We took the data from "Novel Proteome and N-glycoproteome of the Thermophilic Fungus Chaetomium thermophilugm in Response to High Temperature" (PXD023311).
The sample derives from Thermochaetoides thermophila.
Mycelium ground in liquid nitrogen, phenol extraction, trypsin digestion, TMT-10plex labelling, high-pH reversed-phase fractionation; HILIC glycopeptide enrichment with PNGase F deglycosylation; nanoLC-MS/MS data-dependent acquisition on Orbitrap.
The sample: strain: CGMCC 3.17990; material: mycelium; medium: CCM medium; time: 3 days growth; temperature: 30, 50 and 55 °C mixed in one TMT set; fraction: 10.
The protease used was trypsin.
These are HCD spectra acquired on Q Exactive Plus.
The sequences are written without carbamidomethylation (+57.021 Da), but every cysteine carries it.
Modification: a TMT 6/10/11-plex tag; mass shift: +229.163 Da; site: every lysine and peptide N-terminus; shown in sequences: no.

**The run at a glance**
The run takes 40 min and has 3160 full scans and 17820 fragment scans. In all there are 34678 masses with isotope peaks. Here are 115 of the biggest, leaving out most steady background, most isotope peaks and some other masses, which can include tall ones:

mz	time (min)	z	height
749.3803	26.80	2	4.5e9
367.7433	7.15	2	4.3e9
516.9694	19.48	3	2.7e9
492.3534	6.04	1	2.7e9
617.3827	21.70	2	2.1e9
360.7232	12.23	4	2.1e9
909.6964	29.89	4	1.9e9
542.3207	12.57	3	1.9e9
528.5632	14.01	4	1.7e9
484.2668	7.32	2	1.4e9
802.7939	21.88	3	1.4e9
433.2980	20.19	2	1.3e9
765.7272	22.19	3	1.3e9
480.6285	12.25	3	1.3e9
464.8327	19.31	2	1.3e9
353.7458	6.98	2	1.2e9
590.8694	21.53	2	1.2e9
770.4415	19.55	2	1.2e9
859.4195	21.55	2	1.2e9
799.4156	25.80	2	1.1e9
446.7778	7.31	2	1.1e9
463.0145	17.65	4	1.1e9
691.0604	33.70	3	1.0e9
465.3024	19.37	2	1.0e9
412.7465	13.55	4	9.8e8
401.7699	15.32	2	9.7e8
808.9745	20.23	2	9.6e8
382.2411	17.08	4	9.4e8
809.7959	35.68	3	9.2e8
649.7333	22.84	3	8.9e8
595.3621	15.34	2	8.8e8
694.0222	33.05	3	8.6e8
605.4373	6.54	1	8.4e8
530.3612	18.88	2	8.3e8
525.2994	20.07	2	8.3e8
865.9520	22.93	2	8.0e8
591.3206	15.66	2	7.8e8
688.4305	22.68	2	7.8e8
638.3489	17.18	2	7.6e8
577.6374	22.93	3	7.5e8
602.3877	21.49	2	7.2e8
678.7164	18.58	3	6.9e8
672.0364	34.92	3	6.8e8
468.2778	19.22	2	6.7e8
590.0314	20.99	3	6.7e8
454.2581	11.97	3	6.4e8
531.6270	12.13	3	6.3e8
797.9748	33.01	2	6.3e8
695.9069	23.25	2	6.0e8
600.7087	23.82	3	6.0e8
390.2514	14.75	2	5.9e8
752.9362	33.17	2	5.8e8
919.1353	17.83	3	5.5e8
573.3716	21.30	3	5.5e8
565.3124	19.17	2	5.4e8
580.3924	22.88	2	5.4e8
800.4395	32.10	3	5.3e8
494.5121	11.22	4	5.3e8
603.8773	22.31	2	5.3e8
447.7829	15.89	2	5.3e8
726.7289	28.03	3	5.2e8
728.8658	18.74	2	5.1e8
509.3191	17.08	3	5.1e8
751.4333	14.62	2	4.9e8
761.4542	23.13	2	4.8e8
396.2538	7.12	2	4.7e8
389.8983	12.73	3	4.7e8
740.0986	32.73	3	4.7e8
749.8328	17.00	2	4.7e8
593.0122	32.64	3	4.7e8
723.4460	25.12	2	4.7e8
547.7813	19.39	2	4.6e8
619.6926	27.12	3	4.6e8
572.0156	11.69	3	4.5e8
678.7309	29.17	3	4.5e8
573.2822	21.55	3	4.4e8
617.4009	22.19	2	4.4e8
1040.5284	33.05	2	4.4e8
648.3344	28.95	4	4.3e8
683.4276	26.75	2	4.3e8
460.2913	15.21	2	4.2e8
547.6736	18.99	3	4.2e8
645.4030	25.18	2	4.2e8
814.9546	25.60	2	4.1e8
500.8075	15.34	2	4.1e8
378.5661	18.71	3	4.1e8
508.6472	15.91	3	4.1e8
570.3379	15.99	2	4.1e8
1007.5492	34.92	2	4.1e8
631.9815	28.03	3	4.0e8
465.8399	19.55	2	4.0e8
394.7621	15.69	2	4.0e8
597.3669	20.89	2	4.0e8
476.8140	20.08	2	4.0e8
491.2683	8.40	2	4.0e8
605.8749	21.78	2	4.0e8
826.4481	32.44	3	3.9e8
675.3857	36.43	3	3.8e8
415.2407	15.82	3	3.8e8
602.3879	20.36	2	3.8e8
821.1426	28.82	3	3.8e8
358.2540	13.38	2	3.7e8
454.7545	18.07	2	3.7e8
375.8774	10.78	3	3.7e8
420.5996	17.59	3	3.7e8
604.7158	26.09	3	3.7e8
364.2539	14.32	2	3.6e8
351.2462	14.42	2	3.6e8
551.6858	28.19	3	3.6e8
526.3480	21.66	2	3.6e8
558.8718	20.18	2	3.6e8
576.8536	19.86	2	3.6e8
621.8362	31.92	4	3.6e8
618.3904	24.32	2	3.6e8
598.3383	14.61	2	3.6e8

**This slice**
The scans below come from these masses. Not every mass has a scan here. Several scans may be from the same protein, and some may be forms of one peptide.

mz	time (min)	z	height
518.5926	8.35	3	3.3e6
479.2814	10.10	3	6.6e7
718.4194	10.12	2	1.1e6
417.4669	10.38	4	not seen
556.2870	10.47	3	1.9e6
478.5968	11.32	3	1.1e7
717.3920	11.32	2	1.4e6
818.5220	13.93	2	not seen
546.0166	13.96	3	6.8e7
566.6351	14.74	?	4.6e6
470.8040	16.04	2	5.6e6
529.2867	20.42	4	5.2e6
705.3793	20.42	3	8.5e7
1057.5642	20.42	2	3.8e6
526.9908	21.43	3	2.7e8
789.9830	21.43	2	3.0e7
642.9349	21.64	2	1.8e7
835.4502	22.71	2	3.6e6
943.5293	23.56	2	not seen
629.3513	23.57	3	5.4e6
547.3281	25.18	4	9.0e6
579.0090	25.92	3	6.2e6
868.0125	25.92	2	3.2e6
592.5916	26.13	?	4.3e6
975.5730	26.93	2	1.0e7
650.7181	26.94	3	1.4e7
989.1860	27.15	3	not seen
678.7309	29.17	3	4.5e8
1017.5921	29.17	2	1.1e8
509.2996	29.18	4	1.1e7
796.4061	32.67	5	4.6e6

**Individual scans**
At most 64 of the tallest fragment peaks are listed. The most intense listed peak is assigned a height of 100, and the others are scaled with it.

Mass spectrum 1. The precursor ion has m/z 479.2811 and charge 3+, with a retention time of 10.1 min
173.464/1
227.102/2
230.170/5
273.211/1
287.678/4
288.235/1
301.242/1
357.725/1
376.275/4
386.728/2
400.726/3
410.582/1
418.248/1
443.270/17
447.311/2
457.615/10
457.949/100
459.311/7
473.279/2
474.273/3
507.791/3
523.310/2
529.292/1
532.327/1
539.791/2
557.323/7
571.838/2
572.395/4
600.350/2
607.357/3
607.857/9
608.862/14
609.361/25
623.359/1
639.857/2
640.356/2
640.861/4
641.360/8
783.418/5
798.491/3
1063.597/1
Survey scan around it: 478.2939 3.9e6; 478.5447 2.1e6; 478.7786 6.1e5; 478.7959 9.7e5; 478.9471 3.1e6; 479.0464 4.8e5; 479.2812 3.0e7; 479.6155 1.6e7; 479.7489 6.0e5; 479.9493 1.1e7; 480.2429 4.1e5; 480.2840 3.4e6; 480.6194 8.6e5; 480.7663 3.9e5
Suggested sequence: STRPEIM(ox)K
Assignment confidence: probable
Source protein: NAD(P)H-dependent D-xylose reductase-like protein (CTHT_0056950, G0SCE7, Chaetomium thermophilum)
Annotation: intact tag 230.170; b3²⁺ 287.678; y1 376.275; b5²⁺ 400.726; b2 418.248; precursor-CH4SO³⁺ 457.949; y2-CH4SO 459.311; precursor-H2O³⁺ 473.279; y2 523.310; b3-NH3 557.323; y3-CH4SO 572.395; b5-NH3 783.418; y5-CH4SO 798.491

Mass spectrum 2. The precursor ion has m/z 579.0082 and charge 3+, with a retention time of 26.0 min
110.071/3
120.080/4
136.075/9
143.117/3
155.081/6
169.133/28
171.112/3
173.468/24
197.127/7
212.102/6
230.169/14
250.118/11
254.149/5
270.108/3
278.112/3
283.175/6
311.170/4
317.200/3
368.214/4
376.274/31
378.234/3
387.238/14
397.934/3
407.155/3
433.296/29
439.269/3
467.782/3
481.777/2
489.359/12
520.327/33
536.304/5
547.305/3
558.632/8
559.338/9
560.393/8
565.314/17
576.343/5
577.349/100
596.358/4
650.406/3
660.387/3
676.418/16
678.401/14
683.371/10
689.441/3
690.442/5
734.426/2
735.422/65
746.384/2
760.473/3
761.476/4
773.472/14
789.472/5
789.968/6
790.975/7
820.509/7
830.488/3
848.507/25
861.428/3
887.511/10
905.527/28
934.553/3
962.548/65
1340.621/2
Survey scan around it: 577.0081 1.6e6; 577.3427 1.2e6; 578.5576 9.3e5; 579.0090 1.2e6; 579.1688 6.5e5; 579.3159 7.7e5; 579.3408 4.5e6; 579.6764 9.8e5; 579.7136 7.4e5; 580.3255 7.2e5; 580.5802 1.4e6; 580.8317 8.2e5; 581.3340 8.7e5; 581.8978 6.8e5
Suggested sequence: SFTIGIGGPVGSGK
Assignment confidence: secure
Source protein: Urease accessory protein ureG-like protein (CTHT_0002190, G0RZ97, Chaetomium thermophilum)
Annotation: F immonium 120.080; internal-IG-CO 143.117; internal-GP 155.081; internal-PV-CO 169.133; internal-IG 171.112; internal-PV 197.127; internal-GGP 212.102; intact tag 230.169; internal-GPV 254.149; internal-GGPV 311.170; b1 317.200; y1 376.274; y6-H2O²⁺ 378.234; y6²⁺ 387.238; y2 433.296; y3 520.327; b3-H2O 547.305; y4-H2O 559.338; b3 565.314; y4 577.349; a4 650.406; b4-H2O 660.387; y5 676.418; b4 678.401; b5 735.422; y6 773.472; a6 820.509; y7 830.488; b6 848.507; y8 887.511; b7 905.527; a8 934.553; b8 962.548

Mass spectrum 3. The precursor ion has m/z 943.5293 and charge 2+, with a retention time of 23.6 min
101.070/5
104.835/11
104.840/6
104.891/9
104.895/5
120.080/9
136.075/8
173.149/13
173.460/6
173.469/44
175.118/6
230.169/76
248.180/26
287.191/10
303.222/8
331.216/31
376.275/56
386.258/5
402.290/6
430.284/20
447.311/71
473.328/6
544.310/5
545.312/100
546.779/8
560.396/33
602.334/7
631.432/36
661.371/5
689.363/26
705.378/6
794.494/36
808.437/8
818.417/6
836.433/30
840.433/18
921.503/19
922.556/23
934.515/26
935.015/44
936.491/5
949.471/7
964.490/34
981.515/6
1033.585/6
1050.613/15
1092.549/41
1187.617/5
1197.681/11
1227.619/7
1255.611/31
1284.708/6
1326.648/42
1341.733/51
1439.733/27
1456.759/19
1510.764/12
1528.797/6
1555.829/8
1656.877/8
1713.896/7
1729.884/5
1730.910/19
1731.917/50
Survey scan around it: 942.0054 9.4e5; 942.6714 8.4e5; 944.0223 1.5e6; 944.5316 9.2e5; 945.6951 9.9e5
Suggested sequence: TVDGSFQQYAIAK
Assignment confidence: probable
Source protein: alcohol dehydrogenase (CTHT_0004620, G0RXX4, Chaetomium thermophilum)
Annotation: Q immonium 101.070; F immonium 120.080; Y immonium 136.075; intact tag 230.169; a1 303.222; b1 331.216; y1 376.275; a2 402.290; b2 430.284; y2 447.311; b3 545.312; y3 560.396; b4 602.334; y4 631.432; a5 661.371; b5 689.363; y5 794.494; a6 808.437; b6-H2O 818.417; b6 836.433; y6 922.556; precursor-H2O²⁺ 934.515; precursor-NH3²⁺ 935.015; a7 936.491; b7 964.490; y7-NH3 1033.585; y7 1050.613; b8 1092.549; y8 1197.681; a9 1227.619; b9 1255.611; y9 1284.708; b10 1326.648; y10 1341.733; b11 1439.733; y11 1456.759; b12 1510.764; y12 1555.829

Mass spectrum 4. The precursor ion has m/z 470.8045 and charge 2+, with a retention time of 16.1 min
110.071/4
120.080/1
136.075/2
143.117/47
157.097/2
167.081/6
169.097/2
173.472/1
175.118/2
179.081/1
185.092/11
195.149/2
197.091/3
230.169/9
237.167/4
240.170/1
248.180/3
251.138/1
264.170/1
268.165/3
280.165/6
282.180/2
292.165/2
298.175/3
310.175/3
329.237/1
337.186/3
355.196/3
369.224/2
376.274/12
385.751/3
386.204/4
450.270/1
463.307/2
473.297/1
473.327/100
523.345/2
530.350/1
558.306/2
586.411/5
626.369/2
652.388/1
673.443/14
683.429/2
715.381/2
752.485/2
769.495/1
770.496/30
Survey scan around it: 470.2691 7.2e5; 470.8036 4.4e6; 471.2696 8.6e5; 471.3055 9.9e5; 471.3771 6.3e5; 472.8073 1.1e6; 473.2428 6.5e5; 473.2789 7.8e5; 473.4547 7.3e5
Suggested sequence: none found

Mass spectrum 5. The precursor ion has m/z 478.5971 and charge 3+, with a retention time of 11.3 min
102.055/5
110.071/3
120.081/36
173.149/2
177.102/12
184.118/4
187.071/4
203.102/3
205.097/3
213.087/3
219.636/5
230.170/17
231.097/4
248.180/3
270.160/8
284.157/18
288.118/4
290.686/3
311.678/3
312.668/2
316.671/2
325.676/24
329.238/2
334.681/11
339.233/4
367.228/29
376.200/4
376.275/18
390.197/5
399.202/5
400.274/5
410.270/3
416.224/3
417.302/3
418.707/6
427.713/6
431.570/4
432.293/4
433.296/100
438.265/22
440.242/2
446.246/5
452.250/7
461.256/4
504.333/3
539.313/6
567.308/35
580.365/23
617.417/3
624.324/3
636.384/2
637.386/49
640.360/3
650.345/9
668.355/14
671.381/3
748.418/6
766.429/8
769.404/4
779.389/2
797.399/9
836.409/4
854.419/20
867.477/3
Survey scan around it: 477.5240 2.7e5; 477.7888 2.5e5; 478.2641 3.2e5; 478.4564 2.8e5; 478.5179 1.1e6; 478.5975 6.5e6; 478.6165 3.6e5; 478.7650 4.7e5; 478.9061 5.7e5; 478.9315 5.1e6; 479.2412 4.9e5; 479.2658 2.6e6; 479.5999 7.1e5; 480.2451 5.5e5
Suggested sequence: HAETEGFGK
Assignment confidence: secure
Source protein: Mannan polymerase II complex ANP1 subunit-like protein (CTHT_0033960, G0S628, Chaetomium thermophilum)
Annotation: E immonium 102.055; H immonium 110.071; F immonium 120.081; internal-GF-CO 177.102; b1²⁺ 184.118; internal-EG 187.071; internal-ET-CO 203.102; internal-GF 205.097; internal-ET-H2O 213.087; b2²⁺ 219.636; intact tag 230.170; internal-ET 231.097; b3²⁺ 284.157; internal-TEG 288.118; y3²⁺ 290.686; b4-H2O²⁺ 325.676; b4²⁺ 334.681; a1 339.233; b1 367.228; y1 376.275; b5-H2O²⁺ 390.197; b5²⁺ 399.202; a2 410.270; b6-H2O²⁺ 418.707; b6²⁺ 427.713; y2 433.296; b2 438.265; a3 539.313; b3 567.308; y3 580.365; y4 637.386; a4 640.360; b4-H2O 650.345; b4 668.355; y5-H2O 748.418; y5 766.429; a5 769.404; b5-H2O 779.389; b5 797.399; b6-H2O 836.409; b6 854.419; y6 867.477

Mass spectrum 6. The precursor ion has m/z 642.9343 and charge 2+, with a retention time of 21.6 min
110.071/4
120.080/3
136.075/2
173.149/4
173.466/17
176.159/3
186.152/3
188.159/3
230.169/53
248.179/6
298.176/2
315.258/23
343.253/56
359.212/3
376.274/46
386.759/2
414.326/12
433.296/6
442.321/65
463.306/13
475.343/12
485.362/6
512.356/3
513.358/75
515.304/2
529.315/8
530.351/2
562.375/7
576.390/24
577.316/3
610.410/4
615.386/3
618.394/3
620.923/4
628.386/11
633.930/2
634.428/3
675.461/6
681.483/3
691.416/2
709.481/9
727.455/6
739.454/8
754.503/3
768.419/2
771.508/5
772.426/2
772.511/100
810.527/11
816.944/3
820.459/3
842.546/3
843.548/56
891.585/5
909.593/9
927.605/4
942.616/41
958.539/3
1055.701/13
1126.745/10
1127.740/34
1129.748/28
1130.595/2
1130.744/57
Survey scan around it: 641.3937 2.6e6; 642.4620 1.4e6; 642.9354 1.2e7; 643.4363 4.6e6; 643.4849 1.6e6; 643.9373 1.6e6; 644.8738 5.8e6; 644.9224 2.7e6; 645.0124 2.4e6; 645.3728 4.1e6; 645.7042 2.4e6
Suggested sequence: LVAPVTVK
Assignment confidence: secure
Source protein: Peroxisomal adenine nucleotide transporter 1 (CTHT_0027420, G0S748, Chaetomium thermophilum)
Annotation: intact tag 230.169; internal-PVT 298.176; a1 315.258; b1 343.253; y1 376.274; y5²⁺ 386.759; a2 414.326; b2 442.321; y2 475.343; a3 485.362; b3 513.358; y3 576.390; b4 610.410; precursor-H2O²⁺ 633.930; precursor-H2O²⁺+i 634.428; y4 675.461; a5 681.483; b5 709.481; y5-H2O 754.503; y5 772.511; b6 810.527; y6 843.548; b7-H2O 891.585; b7 909.593; y7 942.616

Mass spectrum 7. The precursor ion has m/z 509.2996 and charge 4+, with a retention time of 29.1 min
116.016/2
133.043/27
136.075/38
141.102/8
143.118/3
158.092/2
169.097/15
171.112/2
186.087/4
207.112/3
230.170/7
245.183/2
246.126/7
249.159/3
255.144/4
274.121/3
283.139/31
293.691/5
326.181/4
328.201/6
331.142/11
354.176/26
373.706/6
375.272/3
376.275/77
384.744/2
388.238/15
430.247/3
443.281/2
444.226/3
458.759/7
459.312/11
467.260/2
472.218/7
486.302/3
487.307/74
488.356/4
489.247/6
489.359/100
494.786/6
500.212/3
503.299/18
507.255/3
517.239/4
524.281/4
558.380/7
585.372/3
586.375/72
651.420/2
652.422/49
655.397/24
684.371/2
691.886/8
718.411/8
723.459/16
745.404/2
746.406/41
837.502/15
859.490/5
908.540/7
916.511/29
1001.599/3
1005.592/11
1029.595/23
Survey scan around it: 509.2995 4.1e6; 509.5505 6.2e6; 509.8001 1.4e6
Suggested sequence: GTVVCIGLPANAYLK
Assignment confidence: secure
Source protein: alcohol dehydrogenase (CTHT_0004620, G0RXX4, Chaetomium thermophilum)
Annotation: C(cam) immonium 133.043; Y immonium 136.075; internal-PA-CO 141.102; internal-IG-CO 143.118; internal-AN-CO 158.092; internal-PA 169.097; internal-IG 171.112; internal-AN 186.087; intact tag 230.170; y2²⁺ 245.183; internal-CI-CO 246.126; internal-CI 274.121; internal-PAN 283.139; internal-CIG 331.142; internal-PANA 354.176; y1 376.275; b2 388.238; internal-CIGL 444.226; a3 459.312; b3 487.307; y2 489.359; y7-NH3²⁺ 494.786; y7²⁺ 503.299; internal-PANAY 517.239; a4 558.380; b4 586.375; y3 652.422; a5 718.411; y4 723.459; b5 746.406; y5 837.502; b6 859.490; y6 908.540; b7 916.511; a8 1001.599; y7 1005.592; b8 1029.595

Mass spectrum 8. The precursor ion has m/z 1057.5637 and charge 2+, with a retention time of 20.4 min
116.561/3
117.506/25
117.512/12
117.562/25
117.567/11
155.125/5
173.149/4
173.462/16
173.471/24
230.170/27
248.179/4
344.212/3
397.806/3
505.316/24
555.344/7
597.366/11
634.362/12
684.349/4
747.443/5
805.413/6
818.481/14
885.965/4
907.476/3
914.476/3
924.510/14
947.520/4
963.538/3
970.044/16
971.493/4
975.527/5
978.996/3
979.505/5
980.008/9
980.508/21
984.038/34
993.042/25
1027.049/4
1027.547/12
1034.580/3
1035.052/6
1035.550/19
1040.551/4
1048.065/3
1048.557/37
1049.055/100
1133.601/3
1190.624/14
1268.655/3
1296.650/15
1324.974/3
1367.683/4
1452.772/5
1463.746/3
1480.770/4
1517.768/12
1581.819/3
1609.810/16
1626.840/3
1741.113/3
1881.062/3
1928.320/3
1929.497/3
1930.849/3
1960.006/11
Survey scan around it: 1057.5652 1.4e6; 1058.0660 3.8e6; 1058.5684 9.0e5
Suggested sequence: GGPRPTEGWEALEKE
Assignment confidence: secure
Source protein: Urease accessory protein ureG-like protein (CTHT_0002190, G0RZ97, Chaetomium thermophilum)
Annotation: intact tag 230.170; b2 344.212; y2 505.316; b4 597.366; y3 634.362; b11²⁺ 684.349; y4 747.443; b13²⁺ 805.413; y5 818.481; y13²⁺ 885.965; b7-NH3 907.476; y14²⁺ 914.476; b7 924.510; y6 947.520; b14-NH3²⁺ 975.527; b14²⁺ 984.038; precursor-H2O²⁺ 1048.557; precursor-NH3²⁺ 1049.055; y7 1133.601; y8 1190.624; a10 1268.655; b10 1296.650; b11 1367.683; a12 1452.772; b12-NH3 1463.746; b12 1480.770; y11 1517.768; a13 1581.819; b13 1609.810

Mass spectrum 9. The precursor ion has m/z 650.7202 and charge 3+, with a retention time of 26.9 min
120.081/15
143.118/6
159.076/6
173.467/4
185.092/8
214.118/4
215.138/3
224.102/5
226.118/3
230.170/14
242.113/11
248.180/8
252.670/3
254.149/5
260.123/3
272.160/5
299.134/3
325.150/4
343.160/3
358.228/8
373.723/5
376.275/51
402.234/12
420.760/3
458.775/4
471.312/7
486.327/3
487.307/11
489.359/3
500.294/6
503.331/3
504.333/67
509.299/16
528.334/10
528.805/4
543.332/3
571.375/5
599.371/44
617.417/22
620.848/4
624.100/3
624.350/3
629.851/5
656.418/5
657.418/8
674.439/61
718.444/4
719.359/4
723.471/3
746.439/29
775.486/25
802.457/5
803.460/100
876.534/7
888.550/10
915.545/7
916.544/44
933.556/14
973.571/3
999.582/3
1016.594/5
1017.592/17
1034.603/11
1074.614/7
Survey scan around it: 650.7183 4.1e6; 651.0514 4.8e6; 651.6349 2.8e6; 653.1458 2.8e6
Suggested sequence: QLGAFGITGTTGLQK
Assignment confidence: secure
Source protein: ABC transporter domain-containing protein (CTHT_0041040, G0SA53, Chaetomium thermophilum)
Annotation: F immonium 120.081; internal-TG 159.076; internal-IT 215.138; intact tag 230.170; internal-TGT-H2O 242.113; y2²⁺ 252.670; internal-GIT-H2O 254.149; internal-TGT 260.123; internal-GIT 272.160; b1 358.228; y1 376.275; b2 471.312; y2-NH3 487.307; y2 504.333; b3 528.334; a4 571.375; b4 599.371; y3 617.417; y4-NH3 657.418; y4 674.439; a5 718.444; b5 746.439; y5 775.486; b6 803.460; y6 876.534; a7 888.550; y7-H2O 915.545; b7 916.544; y7 933.556; b8-H2O 999.582; y8-H2O 1016.594; b8 1017.592; y8 1034.603; b9 1074.614

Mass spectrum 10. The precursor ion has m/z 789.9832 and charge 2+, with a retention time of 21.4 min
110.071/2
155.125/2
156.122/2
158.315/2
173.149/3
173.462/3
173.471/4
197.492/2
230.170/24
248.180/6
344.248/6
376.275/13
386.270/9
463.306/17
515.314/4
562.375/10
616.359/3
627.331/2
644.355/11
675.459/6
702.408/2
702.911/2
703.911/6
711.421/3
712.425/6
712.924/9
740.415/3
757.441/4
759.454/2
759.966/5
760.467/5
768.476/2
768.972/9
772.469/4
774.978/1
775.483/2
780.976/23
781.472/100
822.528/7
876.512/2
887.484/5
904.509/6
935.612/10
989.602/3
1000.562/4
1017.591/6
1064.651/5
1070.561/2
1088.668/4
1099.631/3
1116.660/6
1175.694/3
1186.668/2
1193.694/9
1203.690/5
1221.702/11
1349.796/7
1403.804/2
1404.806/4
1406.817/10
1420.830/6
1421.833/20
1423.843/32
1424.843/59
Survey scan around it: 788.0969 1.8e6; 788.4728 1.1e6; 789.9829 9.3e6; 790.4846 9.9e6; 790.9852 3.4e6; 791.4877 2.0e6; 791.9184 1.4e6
Suggested sequence: REELFIVSK
Assignment confidence: secure
Source protein: NAD(P)H-dependent D-xylose reductase-like protein (CTHT_0056950, G0SCE7, Chaetomium thermophilum)
Annotation: intact tag 230.170; y1 376.275; b1 386.270; y2 463.306; b2 515.314; y3 562.375; a3 616.359; b3-NH3 627.331; b3 644.355; y4 675.459; b4-NH3 740.415; b4 757.441; precursor-H2O²⁺ 780.976; precursor-NH3²⁺ 781.472; y5 822.528; a5 876.512; b5-NH3 887.484; b5 904.509; y6 935.612; a6 989.602; b6-NH3 1000.562; b6 1017.591; y7 1064.651; a7 1088.668; b7-NH3 1099.631; b7 1116.660; y8-H2O 1175.694; b8-NH3 1186.668; y8 1193.694; b8 1203.690

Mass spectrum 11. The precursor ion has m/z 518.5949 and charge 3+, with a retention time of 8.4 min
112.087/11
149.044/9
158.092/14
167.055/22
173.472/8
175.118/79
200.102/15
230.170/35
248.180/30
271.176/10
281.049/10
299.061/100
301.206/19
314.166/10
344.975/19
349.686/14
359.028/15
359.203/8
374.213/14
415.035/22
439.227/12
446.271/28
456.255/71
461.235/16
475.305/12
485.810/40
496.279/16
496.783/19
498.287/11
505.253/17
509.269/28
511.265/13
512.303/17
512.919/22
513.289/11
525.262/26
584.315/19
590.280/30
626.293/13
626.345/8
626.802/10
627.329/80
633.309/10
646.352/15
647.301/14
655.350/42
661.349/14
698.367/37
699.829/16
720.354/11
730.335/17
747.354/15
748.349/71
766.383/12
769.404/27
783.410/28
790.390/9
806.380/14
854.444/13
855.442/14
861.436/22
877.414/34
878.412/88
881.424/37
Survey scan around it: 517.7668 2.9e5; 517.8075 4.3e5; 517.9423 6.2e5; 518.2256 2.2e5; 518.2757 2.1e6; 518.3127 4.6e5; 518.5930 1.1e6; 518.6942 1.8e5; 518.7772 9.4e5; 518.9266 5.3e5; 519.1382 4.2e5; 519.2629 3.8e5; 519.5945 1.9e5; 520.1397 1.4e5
Suggested sequence: REYENQMAQR
Assignment confidence: secure
Source protein: ABC transporter domain-containing protein (CTHT_0041040, G0SA53, Chaetomium thermophilum)
Annotation: R-NH3 immonium 112.087; y1-NH3 158.092; y1 175.118; intact tag 230.170; y3 374.213; b5²⁺ 461.235; b2-NH3 498.287; y4 505.253; precursor-NH3³⁺ 512.919; b6²⁺ 525.262; y5 633.309; b3-NH3 661.349; y6-NH3 730.335; y6 747.354; b4-NH3 790.390

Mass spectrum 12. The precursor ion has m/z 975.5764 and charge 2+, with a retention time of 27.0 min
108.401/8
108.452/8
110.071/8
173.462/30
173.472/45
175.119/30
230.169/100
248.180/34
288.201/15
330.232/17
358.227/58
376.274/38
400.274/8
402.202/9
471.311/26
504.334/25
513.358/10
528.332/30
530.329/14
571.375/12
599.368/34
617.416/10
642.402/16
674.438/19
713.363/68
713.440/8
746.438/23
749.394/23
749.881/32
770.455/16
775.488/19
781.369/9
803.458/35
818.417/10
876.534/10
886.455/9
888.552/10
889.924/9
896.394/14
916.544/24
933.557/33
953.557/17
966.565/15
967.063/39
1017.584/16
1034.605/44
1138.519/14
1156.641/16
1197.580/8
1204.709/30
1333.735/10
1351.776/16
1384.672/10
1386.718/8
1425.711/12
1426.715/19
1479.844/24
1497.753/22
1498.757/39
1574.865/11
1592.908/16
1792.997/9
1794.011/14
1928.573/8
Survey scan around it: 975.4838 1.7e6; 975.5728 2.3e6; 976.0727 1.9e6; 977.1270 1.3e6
Same neutral mass as scan 9, in a different charge state and at about the same time. The peaks in common include scan 9's y1, y2, y3, y4, y5, y6, y7 and y8.
Suggested sequence: QLGAFGITGTTGLQK
Assignment confidence: secure
Source protein: ABC transporter domain-containing protein (CTHT_0041040, G0SA53, Chaetomium thermophilum)
Annotation: intact tag 230.169; a1 330.232; b1 358.227; y1 376.274; b2 471.311; y2 504.334; b3 528.332; a4 571.375; b4 599.368; y3 617.416; y4 674.438; b5 746.438; y5 775.488; b6 803.458; y6 876.534; a7 888.552; b7 916.544; y7 933.557; precursor-H2O²⁺ 966.565; precursor-NH3²⁺ 967.063; b8 1017.584; y8 1034.605; y10 1204.709; b12 1333.735; y11 1351.776; y13 1479.844; b14 1574.865; y14 1592.908

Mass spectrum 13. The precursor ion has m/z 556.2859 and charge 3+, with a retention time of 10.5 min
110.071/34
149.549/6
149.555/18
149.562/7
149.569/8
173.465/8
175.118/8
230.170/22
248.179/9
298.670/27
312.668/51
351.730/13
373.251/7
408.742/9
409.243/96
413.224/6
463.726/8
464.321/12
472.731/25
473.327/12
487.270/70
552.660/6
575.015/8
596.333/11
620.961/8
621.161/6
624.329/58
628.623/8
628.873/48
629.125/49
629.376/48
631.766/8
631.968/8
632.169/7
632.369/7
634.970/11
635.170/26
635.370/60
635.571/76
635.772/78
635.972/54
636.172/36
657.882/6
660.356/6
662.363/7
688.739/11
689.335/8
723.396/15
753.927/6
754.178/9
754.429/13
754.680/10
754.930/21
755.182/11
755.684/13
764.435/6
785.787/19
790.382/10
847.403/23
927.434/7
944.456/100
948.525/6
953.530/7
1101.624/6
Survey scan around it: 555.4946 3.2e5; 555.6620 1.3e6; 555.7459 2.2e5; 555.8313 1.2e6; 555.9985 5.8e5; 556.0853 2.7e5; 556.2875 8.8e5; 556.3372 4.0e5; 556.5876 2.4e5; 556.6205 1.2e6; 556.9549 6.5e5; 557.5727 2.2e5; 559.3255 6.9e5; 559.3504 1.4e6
Suggested sequence: DAAHVPGTFEHTR
Assignment confidence: secure
Source protein: MINDY deubiquitinase domain-containing protein (CTHT_0001620, G0RZ41, Chaetomium thermophilum)
Annotation: H immonium 110.071; y1 175.118; intact tag 230.170; b4²⁺ 312.668; y3 413.224; y8-H2O²⁺ 463.726; y8²⁺ 472.731; b3 487.270; a4 596.333; b4 624.329; y5 689.335; b5 723.396; y6 790.382; y7 847.403; y8-NH3 927.434; y8 944.456

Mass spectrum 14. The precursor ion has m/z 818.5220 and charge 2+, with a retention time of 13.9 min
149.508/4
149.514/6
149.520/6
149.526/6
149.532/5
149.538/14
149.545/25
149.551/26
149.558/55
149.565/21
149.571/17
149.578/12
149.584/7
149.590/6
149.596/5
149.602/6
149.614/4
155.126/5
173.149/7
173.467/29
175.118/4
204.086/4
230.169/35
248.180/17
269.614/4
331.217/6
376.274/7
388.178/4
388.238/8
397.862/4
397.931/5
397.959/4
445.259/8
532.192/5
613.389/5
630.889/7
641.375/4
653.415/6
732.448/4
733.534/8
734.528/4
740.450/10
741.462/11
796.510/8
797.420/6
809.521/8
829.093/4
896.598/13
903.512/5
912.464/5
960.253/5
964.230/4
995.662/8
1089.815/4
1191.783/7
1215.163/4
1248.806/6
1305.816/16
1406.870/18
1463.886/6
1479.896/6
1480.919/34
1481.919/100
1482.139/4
Suggested sequence: TGGPVVYKK
Assignment confidence: secure
Source protein: alcohol dehydrogenase (CTHT_0004620, G0RXX4, Chaetomium thermophilum)
Annotation: intact tag 230.169; b1 331.217; y1 376.274; b2 388.238; b3 445.259; a5 613.389; b8²⁺ 630.889; b5 641.375; y8²⁺ 653.415; y2 733.534; b6 740.450; precursor-H2O²⁺ 809.521; y3 896.598; b7 903.512; y4 995.662; y6 1191.783; y7 1248.806; y8 1305.816

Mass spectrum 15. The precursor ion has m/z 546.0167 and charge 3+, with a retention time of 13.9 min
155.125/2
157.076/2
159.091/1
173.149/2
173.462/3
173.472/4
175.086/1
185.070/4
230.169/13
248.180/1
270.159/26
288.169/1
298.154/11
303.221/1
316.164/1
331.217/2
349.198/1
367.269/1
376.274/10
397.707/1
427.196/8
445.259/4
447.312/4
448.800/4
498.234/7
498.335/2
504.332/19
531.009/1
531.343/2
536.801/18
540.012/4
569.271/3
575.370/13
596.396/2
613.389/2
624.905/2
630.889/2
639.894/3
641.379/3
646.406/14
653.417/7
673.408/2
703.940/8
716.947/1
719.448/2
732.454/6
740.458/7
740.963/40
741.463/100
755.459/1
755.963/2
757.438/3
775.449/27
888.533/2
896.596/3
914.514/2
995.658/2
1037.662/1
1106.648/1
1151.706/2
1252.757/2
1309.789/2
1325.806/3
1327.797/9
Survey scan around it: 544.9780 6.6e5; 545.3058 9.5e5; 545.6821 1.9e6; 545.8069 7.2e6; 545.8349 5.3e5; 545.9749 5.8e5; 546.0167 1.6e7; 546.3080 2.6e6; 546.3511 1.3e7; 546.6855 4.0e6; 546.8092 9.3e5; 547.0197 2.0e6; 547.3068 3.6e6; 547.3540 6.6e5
Same neutral mass as scan 14, in a different charge state and at about the same time. The peaks in common include that scan's b1, b3, b5, b8²⁺, y1, y3, y4 and y8²⁺.
Suggested sequence: TGGPVVYKK
Assignment confidence: probable
Source protein: alcohol dehydrogenase (CTHT_0004620, G0RXX4, Chaetomium thermophilum)
Annotation: intact tag 230.169; a1 303.221; b1 331.217; y2²⁺ 367.269; y1 376.274; b3 445.259; y3²⁺ 448.800; y4²⁺ 498.335; precursor-H2O³⁺ 540.012; y6²⁺ 596.396; a5 613.389; y7²⁺ 624.905; b8²⁺ 630.889; b5 641.379; y8²⁺ 653.417; y3 896.596; y4 995.658

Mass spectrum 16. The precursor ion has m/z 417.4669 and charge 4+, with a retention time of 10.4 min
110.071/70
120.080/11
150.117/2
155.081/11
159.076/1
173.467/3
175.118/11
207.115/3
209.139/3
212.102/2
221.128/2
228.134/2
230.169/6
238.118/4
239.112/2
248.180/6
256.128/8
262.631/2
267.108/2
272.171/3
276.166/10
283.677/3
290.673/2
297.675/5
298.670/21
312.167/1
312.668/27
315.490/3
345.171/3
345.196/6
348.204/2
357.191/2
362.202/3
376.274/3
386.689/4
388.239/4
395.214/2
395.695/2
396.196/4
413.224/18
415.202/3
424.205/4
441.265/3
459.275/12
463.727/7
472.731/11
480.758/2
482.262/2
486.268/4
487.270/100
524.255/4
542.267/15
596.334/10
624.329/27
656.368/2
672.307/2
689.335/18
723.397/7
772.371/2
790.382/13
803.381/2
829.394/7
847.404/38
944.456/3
Same neutral mass as scan 13, at another charge and at about the same time. The peaks in common include scan 13's b5, y1, y3, y5, y6, y7, y8 and y8²⁺.
Suggested sequence: DAAHVPGTFEHTR
Assignment confidence: secure
Source protein: MINDY deubiquitinase domain-containing protein (CTHT_0001620, G0RZ41, Chaetomium thermophilum)
Annotation: H immonium 110.071; F immonium 120.080; internal-PG 155.081; internal-GT 159.076; y1 175.118; y3²⁺ 207.115; intact tag 230.169; internal-PGT-H2O 238.118; internal-HT 239.112; internal-PGT 256.128; y4-H2O²⁺ 262.631; internal-EH 267.108; y2 276.166; b4²⁺ 312.668; y8³⁺ 315.490; y5²⁺ 345.171; b1 345.196; b5²⁺ 362.202; y6-H2O²⁺ 386.689; a2 388.239; y3-H2O 395.214; y6²⁺ 395.695; y3-NH3 396.196; y3 413.224; y7-H2O²⁺ 415.202; y7²⁺ 424.205; a3 459.275; y8-H2O²⁺ 463.727; y8²⁺ 472.731; b8-H2O²⁺ 480.758; b3 487.270; y4-H2O 524.255; y4 542.267; a4 596.334; b4 624.329; y5-NH3 672.307; y5 689.335; b5 723.397; y6-H2O 772.371; y6 790.382; y7-H2O 829.394; y7 847.404; y8 944.456

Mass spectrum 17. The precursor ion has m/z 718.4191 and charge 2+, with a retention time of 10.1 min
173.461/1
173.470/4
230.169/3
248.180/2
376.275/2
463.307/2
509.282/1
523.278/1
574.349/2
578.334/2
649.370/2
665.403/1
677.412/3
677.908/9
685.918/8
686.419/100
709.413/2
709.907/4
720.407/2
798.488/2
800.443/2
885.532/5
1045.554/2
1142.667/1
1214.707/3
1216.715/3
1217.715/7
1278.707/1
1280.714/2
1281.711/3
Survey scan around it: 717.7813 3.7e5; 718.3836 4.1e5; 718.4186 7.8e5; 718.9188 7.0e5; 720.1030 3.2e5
Suggested sequence: STRPEIM(ox)K
Assignment confidence: probable
Source protein: NAD(P)H-dependent D-xylose reductase-like protein (CTHT_0056950, G0SCE7, Chaetomium thermophilum)
Annotation: intact tag 230.169; y1 376.275; b3 574.349; precursor-CH4SO²⁺ 686.419; precursor-H2O²⁺ 709.413; precursor-NH3²⁺ 709.907; y5-CH4SO 798.488; b5 800.443

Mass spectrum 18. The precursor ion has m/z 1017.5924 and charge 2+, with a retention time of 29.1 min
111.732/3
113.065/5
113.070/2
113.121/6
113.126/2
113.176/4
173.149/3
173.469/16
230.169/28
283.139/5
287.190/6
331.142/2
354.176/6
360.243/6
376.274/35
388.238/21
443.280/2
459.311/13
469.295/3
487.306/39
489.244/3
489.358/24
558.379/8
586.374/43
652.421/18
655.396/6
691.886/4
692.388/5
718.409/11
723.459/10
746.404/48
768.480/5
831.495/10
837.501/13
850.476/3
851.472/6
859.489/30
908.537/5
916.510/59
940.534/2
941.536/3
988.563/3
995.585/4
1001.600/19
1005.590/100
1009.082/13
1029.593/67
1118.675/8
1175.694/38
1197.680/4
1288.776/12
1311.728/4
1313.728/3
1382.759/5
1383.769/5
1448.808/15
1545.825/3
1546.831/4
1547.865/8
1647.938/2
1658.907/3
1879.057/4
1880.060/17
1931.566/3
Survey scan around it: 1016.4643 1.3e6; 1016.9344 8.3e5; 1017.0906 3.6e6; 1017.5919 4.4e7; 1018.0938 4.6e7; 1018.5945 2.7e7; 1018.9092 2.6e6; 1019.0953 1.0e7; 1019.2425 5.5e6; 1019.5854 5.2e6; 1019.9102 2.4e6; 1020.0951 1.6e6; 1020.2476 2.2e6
The same neutral mass as scan 7, at another charge and at about the same time. The peaks in common include scan 7's b8, y1, y2, y3, y4, y5, y6 and y7.
Suggested sequence: GTVVCIGLPANAYLK
Assignment confidence: secure
Source protein: alcohol dehydrogenase (CTHT_0004620, G0RXX4, Chaetomium thermophilum)
Annotation: intact tag 230.169; internal-PAN 283.139; b1 287.190; internal-CIG 331.142; internal-PANA 354.176; a2 360.243; y1 376.274; b2 388.238; a3 459.311; b3-H2O 469.295; b3 487.306; y2 489.358; a4 558.379; b4 586.374; y3 652.421; a5 718.409; y4 723.459; b5 746.404; a6 831.495; y5 837.501; b6 859.489; y6 908.537; b7 916.510; y7-NH3 988.563; a8 1001.600; y7 1005.590; precursor-NH3²⁺ 1009.082; b8 1029.593; y8 1118.675; y9 1175.694; b10 1197.680; y10 1288.776; b11 1311.728; b12 1382.759; b12+i 1383.769; y11 1448.808; b13 1545.825; b13+i 1546.831; y12 1547.865; b14 1658.907

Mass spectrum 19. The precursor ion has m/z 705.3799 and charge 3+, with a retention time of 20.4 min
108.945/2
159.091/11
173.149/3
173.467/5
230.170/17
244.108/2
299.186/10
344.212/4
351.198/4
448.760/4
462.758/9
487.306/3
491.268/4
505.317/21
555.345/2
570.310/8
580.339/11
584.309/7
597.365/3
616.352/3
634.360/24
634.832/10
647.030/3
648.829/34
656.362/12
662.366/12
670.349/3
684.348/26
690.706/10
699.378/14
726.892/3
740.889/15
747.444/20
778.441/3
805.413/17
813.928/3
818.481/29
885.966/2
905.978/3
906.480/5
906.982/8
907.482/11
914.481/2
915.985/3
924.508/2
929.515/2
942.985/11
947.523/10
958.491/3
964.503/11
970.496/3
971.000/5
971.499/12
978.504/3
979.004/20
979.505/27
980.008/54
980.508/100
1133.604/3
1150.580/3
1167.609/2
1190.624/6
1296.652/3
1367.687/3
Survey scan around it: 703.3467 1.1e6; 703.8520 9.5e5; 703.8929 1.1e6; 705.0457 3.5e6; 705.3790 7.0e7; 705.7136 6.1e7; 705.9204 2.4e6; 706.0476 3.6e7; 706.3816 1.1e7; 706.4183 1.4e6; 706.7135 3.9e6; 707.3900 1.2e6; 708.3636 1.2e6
Same neutral mass as scan 8, in a different charge state and at about the same time. Recurring here: scan 8's y3, y4, y5, y6, y7, y8, y13²⁺ and y14²⁺.
Suggested sequence: GGPRPTEGWEALEKE
Assignment confidence: secure
Source protein: Urease accessory protein ureG-like protein (CTHT_0002190, G0RZ97, Chaetomium thermophilum)
Annotation: W immonium 159.091; intact tag 230.170; internal-GW 244.108; b4²⁺ 299.186; b2 344.212; b7²⁺ 462.758; y2-H2O 487.306; b8²⁺ 491.268; y2 505.317; b4-NH3 580.339; b9²⁺ 584.309; b4 597.365; y3-H2O 616.352; y3 634.360; b10²⁺ 648.829; b11²⁺ 684.348; precursor-H2O³⁺ 699.378; b12²⁺ 740.889; y4 747.444; b6-NH3 778.441; b13²⁺ 805.413; y5 818.481; y13²⁺ 885.966; b7-NH3 907.482; y14²⁺ 914.481; b7 924.508; y6-H2O 929.515; y6 947.523; b8-NH3 964.503; y7 1133.604; b9-NH3 1150.580; b9 1167.609; y8 1190.624; b10 1296.652; b11 1367.687

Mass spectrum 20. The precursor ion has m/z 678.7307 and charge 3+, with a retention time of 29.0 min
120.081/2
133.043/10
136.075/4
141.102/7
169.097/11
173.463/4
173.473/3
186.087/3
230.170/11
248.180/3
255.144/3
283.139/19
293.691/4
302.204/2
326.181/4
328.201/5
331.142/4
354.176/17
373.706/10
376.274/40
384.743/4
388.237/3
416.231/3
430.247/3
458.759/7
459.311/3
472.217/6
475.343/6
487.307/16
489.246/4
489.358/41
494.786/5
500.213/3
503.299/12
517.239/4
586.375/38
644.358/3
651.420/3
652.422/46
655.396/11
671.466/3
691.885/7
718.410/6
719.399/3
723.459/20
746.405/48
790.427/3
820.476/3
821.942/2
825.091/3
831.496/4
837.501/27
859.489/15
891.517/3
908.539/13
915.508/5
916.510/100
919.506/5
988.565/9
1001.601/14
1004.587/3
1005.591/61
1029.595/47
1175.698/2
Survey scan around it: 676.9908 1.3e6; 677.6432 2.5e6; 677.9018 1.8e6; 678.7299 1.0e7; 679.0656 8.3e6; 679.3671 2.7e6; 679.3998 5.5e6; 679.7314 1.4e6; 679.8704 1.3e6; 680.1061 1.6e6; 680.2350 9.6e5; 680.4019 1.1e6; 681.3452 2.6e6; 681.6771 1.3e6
The same neutral mass as scan 18, at another charge and at about the same time. The peaks in common include scan 18's y1, y2, y3, y4, y5, y6, y7 and y9.
Suggested sequence: GTVVCIGLPANAYLK
Assignment confidence: secure
Source protein: alcohol dehydrogenase (CTHT_0004620, G0RXX4, Chaetomium thermophilum)
Annotation: C(cam) immonium 133.043; Y immonium 136.075; internal-PA-CO 141.102; internal-PA 169.097; internal-AN 186.087; intact tag 230.170; internal-PAN 283.139; internal-CIG 331.142; internal-PANA 354.176; y1 376.274; b2 388.237; a3 459.311; b3 487.307; y2 489.358; y7-NH3²⁺ 494.786; y7²⁺ 503.299; internal-PANAY 517.239; b4 586.375; y3 652.422; a5 718.410; y4 723.459; b5 746.405; y5-NH3 820.476; a6 831.496; y5 837.501; b6 859.489; y6-NH3 891.517; y6 908.539; b7 916.510; y7-NH3 988.565; a8 1001.601; y7 1005.591; b8 1029.595; y9 1175.698

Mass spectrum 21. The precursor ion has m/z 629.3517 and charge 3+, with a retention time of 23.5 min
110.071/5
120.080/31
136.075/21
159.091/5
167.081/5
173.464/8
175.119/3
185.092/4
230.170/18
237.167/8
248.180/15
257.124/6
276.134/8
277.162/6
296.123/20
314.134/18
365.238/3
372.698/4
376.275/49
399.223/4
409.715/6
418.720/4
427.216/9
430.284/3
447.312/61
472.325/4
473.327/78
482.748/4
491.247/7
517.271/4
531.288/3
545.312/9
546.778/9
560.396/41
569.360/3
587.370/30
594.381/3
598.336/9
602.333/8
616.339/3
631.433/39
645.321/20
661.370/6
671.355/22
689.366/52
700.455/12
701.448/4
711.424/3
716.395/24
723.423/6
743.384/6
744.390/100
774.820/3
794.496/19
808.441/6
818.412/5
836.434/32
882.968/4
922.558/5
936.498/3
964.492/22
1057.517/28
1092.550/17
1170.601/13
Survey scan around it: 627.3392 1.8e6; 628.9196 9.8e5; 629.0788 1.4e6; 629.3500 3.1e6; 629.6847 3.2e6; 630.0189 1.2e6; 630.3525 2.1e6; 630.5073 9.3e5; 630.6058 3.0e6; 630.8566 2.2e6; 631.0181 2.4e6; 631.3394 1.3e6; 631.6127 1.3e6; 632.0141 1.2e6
Same neutral mass as scan 3, in a different charge state and at about the same time. The peaks in common include scan 3's b7, b8, y1, y2, y3, y4, y5 and y6.
Suggested sequence: TVDGSFQQYAIAK
Assignment confidence: secure
Source protein: alcohol dehydrogenase (CTHT_0004620, G0RXX4, Chaetomium thermophilum)
Annotation: F immonium 120.080; Y immonium 136.075; intact tag 230.170; internal-QQ 257.124; internal-FQ 276.134; y1 376.275; b2 430.284; y2 447.312; b3 545.312; y3 560.396; b4 602.333; y4 631.433; a5 661.370; b5-H2O 671.355; b5 689.366; y5 794.496; a6 808.441; b6 836.434; y6 922.558; a7 936.498; b7 964.492; b8 1092.550

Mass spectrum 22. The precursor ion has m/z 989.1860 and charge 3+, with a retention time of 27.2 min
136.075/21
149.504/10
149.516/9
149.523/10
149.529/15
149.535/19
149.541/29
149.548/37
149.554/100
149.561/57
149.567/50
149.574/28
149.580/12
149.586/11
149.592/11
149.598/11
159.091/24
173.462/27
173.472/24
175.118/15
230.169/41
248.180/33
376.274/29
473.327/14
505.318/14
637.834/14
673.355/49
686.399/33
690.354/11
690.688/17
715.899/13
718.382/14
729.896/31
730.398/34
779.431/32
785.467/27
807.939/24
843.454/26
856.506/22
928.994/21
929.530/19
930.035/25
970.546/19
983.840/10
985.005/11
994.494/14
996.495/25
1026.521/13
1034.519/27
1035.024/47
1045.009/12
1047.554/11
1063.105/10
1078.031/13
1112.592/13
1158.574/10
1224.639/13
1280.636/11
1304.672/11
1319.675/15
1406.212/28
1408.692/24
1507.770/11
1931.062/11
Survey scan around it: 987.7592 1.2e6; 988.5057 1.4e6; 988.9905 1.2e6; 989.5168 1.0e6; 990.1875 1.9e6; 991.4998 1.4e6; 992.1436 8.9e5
Suggested sequence: ESGARPGQYVAIVGAGGGLGSMAIQYAR
Assignment confidence: probable
Source protein: alcohol dehydrogenase (CTHT_0004620, G0RXX4, Chaetomium thermophilum)
Annotation: Y immonium 136.075; y1 175.118; intact tag 230.169; b10²⁺ 637.834; b11²⁺ 673.355; b12²⁺ 729.896; b5 730.398; b13²⁺ 779.431; b14²⁺ 807.939; b15²⁺ 843.454; b18²⁺ 928.994; y9 996.495; b9-NH3 1158.574; y13 1280.636; y15 1408.692; y16 1507.770

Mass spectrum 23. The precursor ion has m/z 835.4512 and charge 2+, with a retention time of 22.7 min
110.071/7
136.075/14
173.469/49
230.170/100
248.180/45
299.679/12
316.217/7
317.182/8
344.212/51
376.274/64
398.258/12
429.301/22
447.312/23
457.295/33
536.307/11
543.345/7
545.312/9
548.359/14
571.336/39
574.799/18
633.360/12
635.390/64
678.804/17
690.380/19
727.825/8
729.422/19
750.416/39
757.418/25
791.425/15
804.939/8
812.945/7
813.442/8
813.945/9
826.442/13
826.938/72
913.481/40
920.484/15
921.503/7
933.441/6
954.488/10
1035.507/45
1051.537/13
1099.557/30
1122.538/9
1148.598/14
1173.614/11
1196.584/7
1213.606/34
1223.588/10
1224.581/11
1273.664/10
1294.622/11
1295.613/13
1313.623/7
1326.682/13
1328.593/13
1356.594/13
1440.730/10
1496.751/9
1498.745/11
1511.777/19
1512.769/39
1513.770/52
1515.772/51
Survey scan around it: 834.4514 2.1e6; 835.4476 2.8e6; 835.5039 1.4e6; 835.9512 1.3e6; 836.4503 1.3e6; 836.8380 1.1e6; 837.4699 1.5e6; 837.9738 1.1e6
Suggested sequence: NINWYDSTAK
Assignment confidence: secure
Source protein: MINDY deubiquitinase domain-containing protein (CTHT_0001620, G0RZ41, Chaetomium thermophilum)
Annotation: Y immonium 136.075; intact tag 230.170; a1 316.217; b1 344.212; y1 376.274; a2 429.301; y2 447.312; b2 457.295; a3 543.345; y3 548.359; b3 571.336; y4 635.390; a4 729.422; y5 750.416; b4 757.418; precursor-H2O²⁺ 826.442; precursor-NH3²⁺ 826.938; y6 913.481; b5 920.484; b6 1035.507; y7 1099.557; b7 1122.538; y8-NH3 1196.584; y8 1213.606; b8 1223.588; b8+i 1224.581; b9 1294.622; y9 1326.682

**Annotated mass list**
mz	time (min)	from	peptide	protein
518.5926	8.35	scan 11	REYENQMAQR	ABC transporter domain-containing protein (G0SA53)
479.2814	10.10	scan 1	STRPEIM(ox)K	NAD(P)H-dependent D-xylose reductase-like protein (G0SCE7)
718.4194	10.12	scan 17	STRPEIM(ox)K	NAD(P)H-dependent D-xylose reductase-like protein (G0SCE7)
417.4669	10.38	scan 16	DAAHVPGTFEHTR	MINDY deubiquitinase domain-containing protein (G0RZ41)
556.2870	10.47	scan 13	DAAHVPGTFEHTR	MINDY deubiquitinase domain-containing protein (G0RZ41)
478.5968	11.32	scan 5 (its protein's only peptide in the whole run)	HAETEGFGK	Mannan polymerase II complex ANP1 subunit-like protein (G0S628) (rests on one peptide)
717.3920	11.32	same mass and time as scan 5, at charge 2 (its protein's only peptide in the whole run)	HAETEGFGK	Mannan polymerase II complex ANP1 subunit-like protein (G0S628) (rests on one peptide)
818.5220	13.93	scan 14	TGGPVVYKK	alcohol dehydrogenase (G0RXX4)
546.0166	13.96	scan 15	TGGPVVYKK	alcohol dehydrogenase (G0RXX4)
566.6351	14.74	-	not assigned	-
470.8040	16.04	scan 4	not assigned	-
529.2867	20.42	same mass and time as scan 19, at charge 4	GGPRPTEGWEALEKE	Urease accessory protein ureG-like protein (G0RZ97)
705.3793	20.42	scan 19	GGPRPTEGWEALEKE	Urease accessory protein ureG-like protein (G0RZ97)
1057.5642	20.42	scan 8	GGPRPTEGWEALEKE	Urease accessory protein ureG-like protein (G0RZ97)
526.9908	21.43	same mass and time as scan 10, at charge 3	REELFIVSK	NAD(P)H-dependent D-xylose reductase-like protein (G0SCE7)
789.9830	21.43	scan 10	REELFIVSK	NAD(P)H-dependent D-xylose reductase-like protein (G0SCE7)
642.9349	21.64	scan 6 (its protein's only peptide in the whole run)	LVAPVTVK	Peroxisomal adenine nucleotide transporter 1 (G0S748) (rests on one peptide)
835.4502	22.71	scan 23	NINWYDSTAK	MINDY deubiquitinase domain-containing protein (G0RZ41)
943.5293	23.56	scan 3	TVDGSFQQYAIAK	alcohol dehydrogenase (G0RXX4)
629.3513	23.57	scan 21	TVDGSFQQYAIAK	alcohol dehydrogenase (G0RXX4)
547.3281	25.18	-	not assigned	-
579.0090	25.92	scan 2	SFTIGIGGPVGSGK	Urease accessory protein ureG-like protein (G0RZ97)
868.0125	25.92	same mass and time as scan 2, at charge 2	SFTIGIGGPVGSGK	Urease accessory protein ureG-like protein (G0RZ97)
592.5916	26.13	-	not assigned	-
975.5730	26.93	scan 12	QLGAFGITGTTGLQK	ABC transporter domain-containing protein (G0SA53)
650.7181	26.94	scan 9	QLGAFGITGTTGLQK	ABC transporter domain-containing protein (G0SA53)
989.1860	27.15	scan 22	ESGARPGQYVAIVGAGGGLGSMAIQYAR	alcohol dehydrogenase (G0RXX4)
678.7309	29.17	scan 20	GTVVCIGLPANAYLK	alcohol dehydrogenase (G0RXX4)
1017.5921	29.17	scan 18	GTVVCIGLPANAYLK	alcohol dehydrogenase (G0RXX4)
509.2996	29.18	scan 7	GTVVCIGLPANAYLK	alcohol dehydrogenase (G0RXX4)
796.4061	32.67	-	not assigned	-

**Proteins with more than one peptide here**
- Scans 1, 10 and 17: 2 peptides of NAD(P)H-dependent D-xylose reductase-like protein (CTHT_0056950, G0SCE7, Chaetomium thermophilum). These scans cover residues 73-81 and 275-282 of its 325 residues.
- Scans 2, 8 and 19: 2 peptides of Urease accessory protein ureG-like protein (CTHT_0002190, G0RZ97, Chaetomium thermophilum). These scans cover residues 49-62 and 255-269 of its 269 residues.
- Scans 3, 7, 14, 15, 18, 20, 21 and 22: 4 peptides of alcohol dehydrogenase (CTHT_0004620, G0RXX4, Chaetomium thermophilum). These scans cover residues 18-26, 124-136, 168-195 and 269-283 of its 353 residues.
- Scans 9, 11 and 12: 2 peptides of ABC transporter domain-containing protein (CTHT_0041040, G0SA53, Chaetomium thermophilum). These scans cover residues 464-473 and 631-645 of its 750 residues.
- Scans 13, 16 and 23: 2 peptides of MINDY deubiquitinase domain-containing protein (CTHT_0001620, G0RZ41, Chaetomium thermophilum). These scans cover residues 522-531 and 650-662 of its 1098 residues.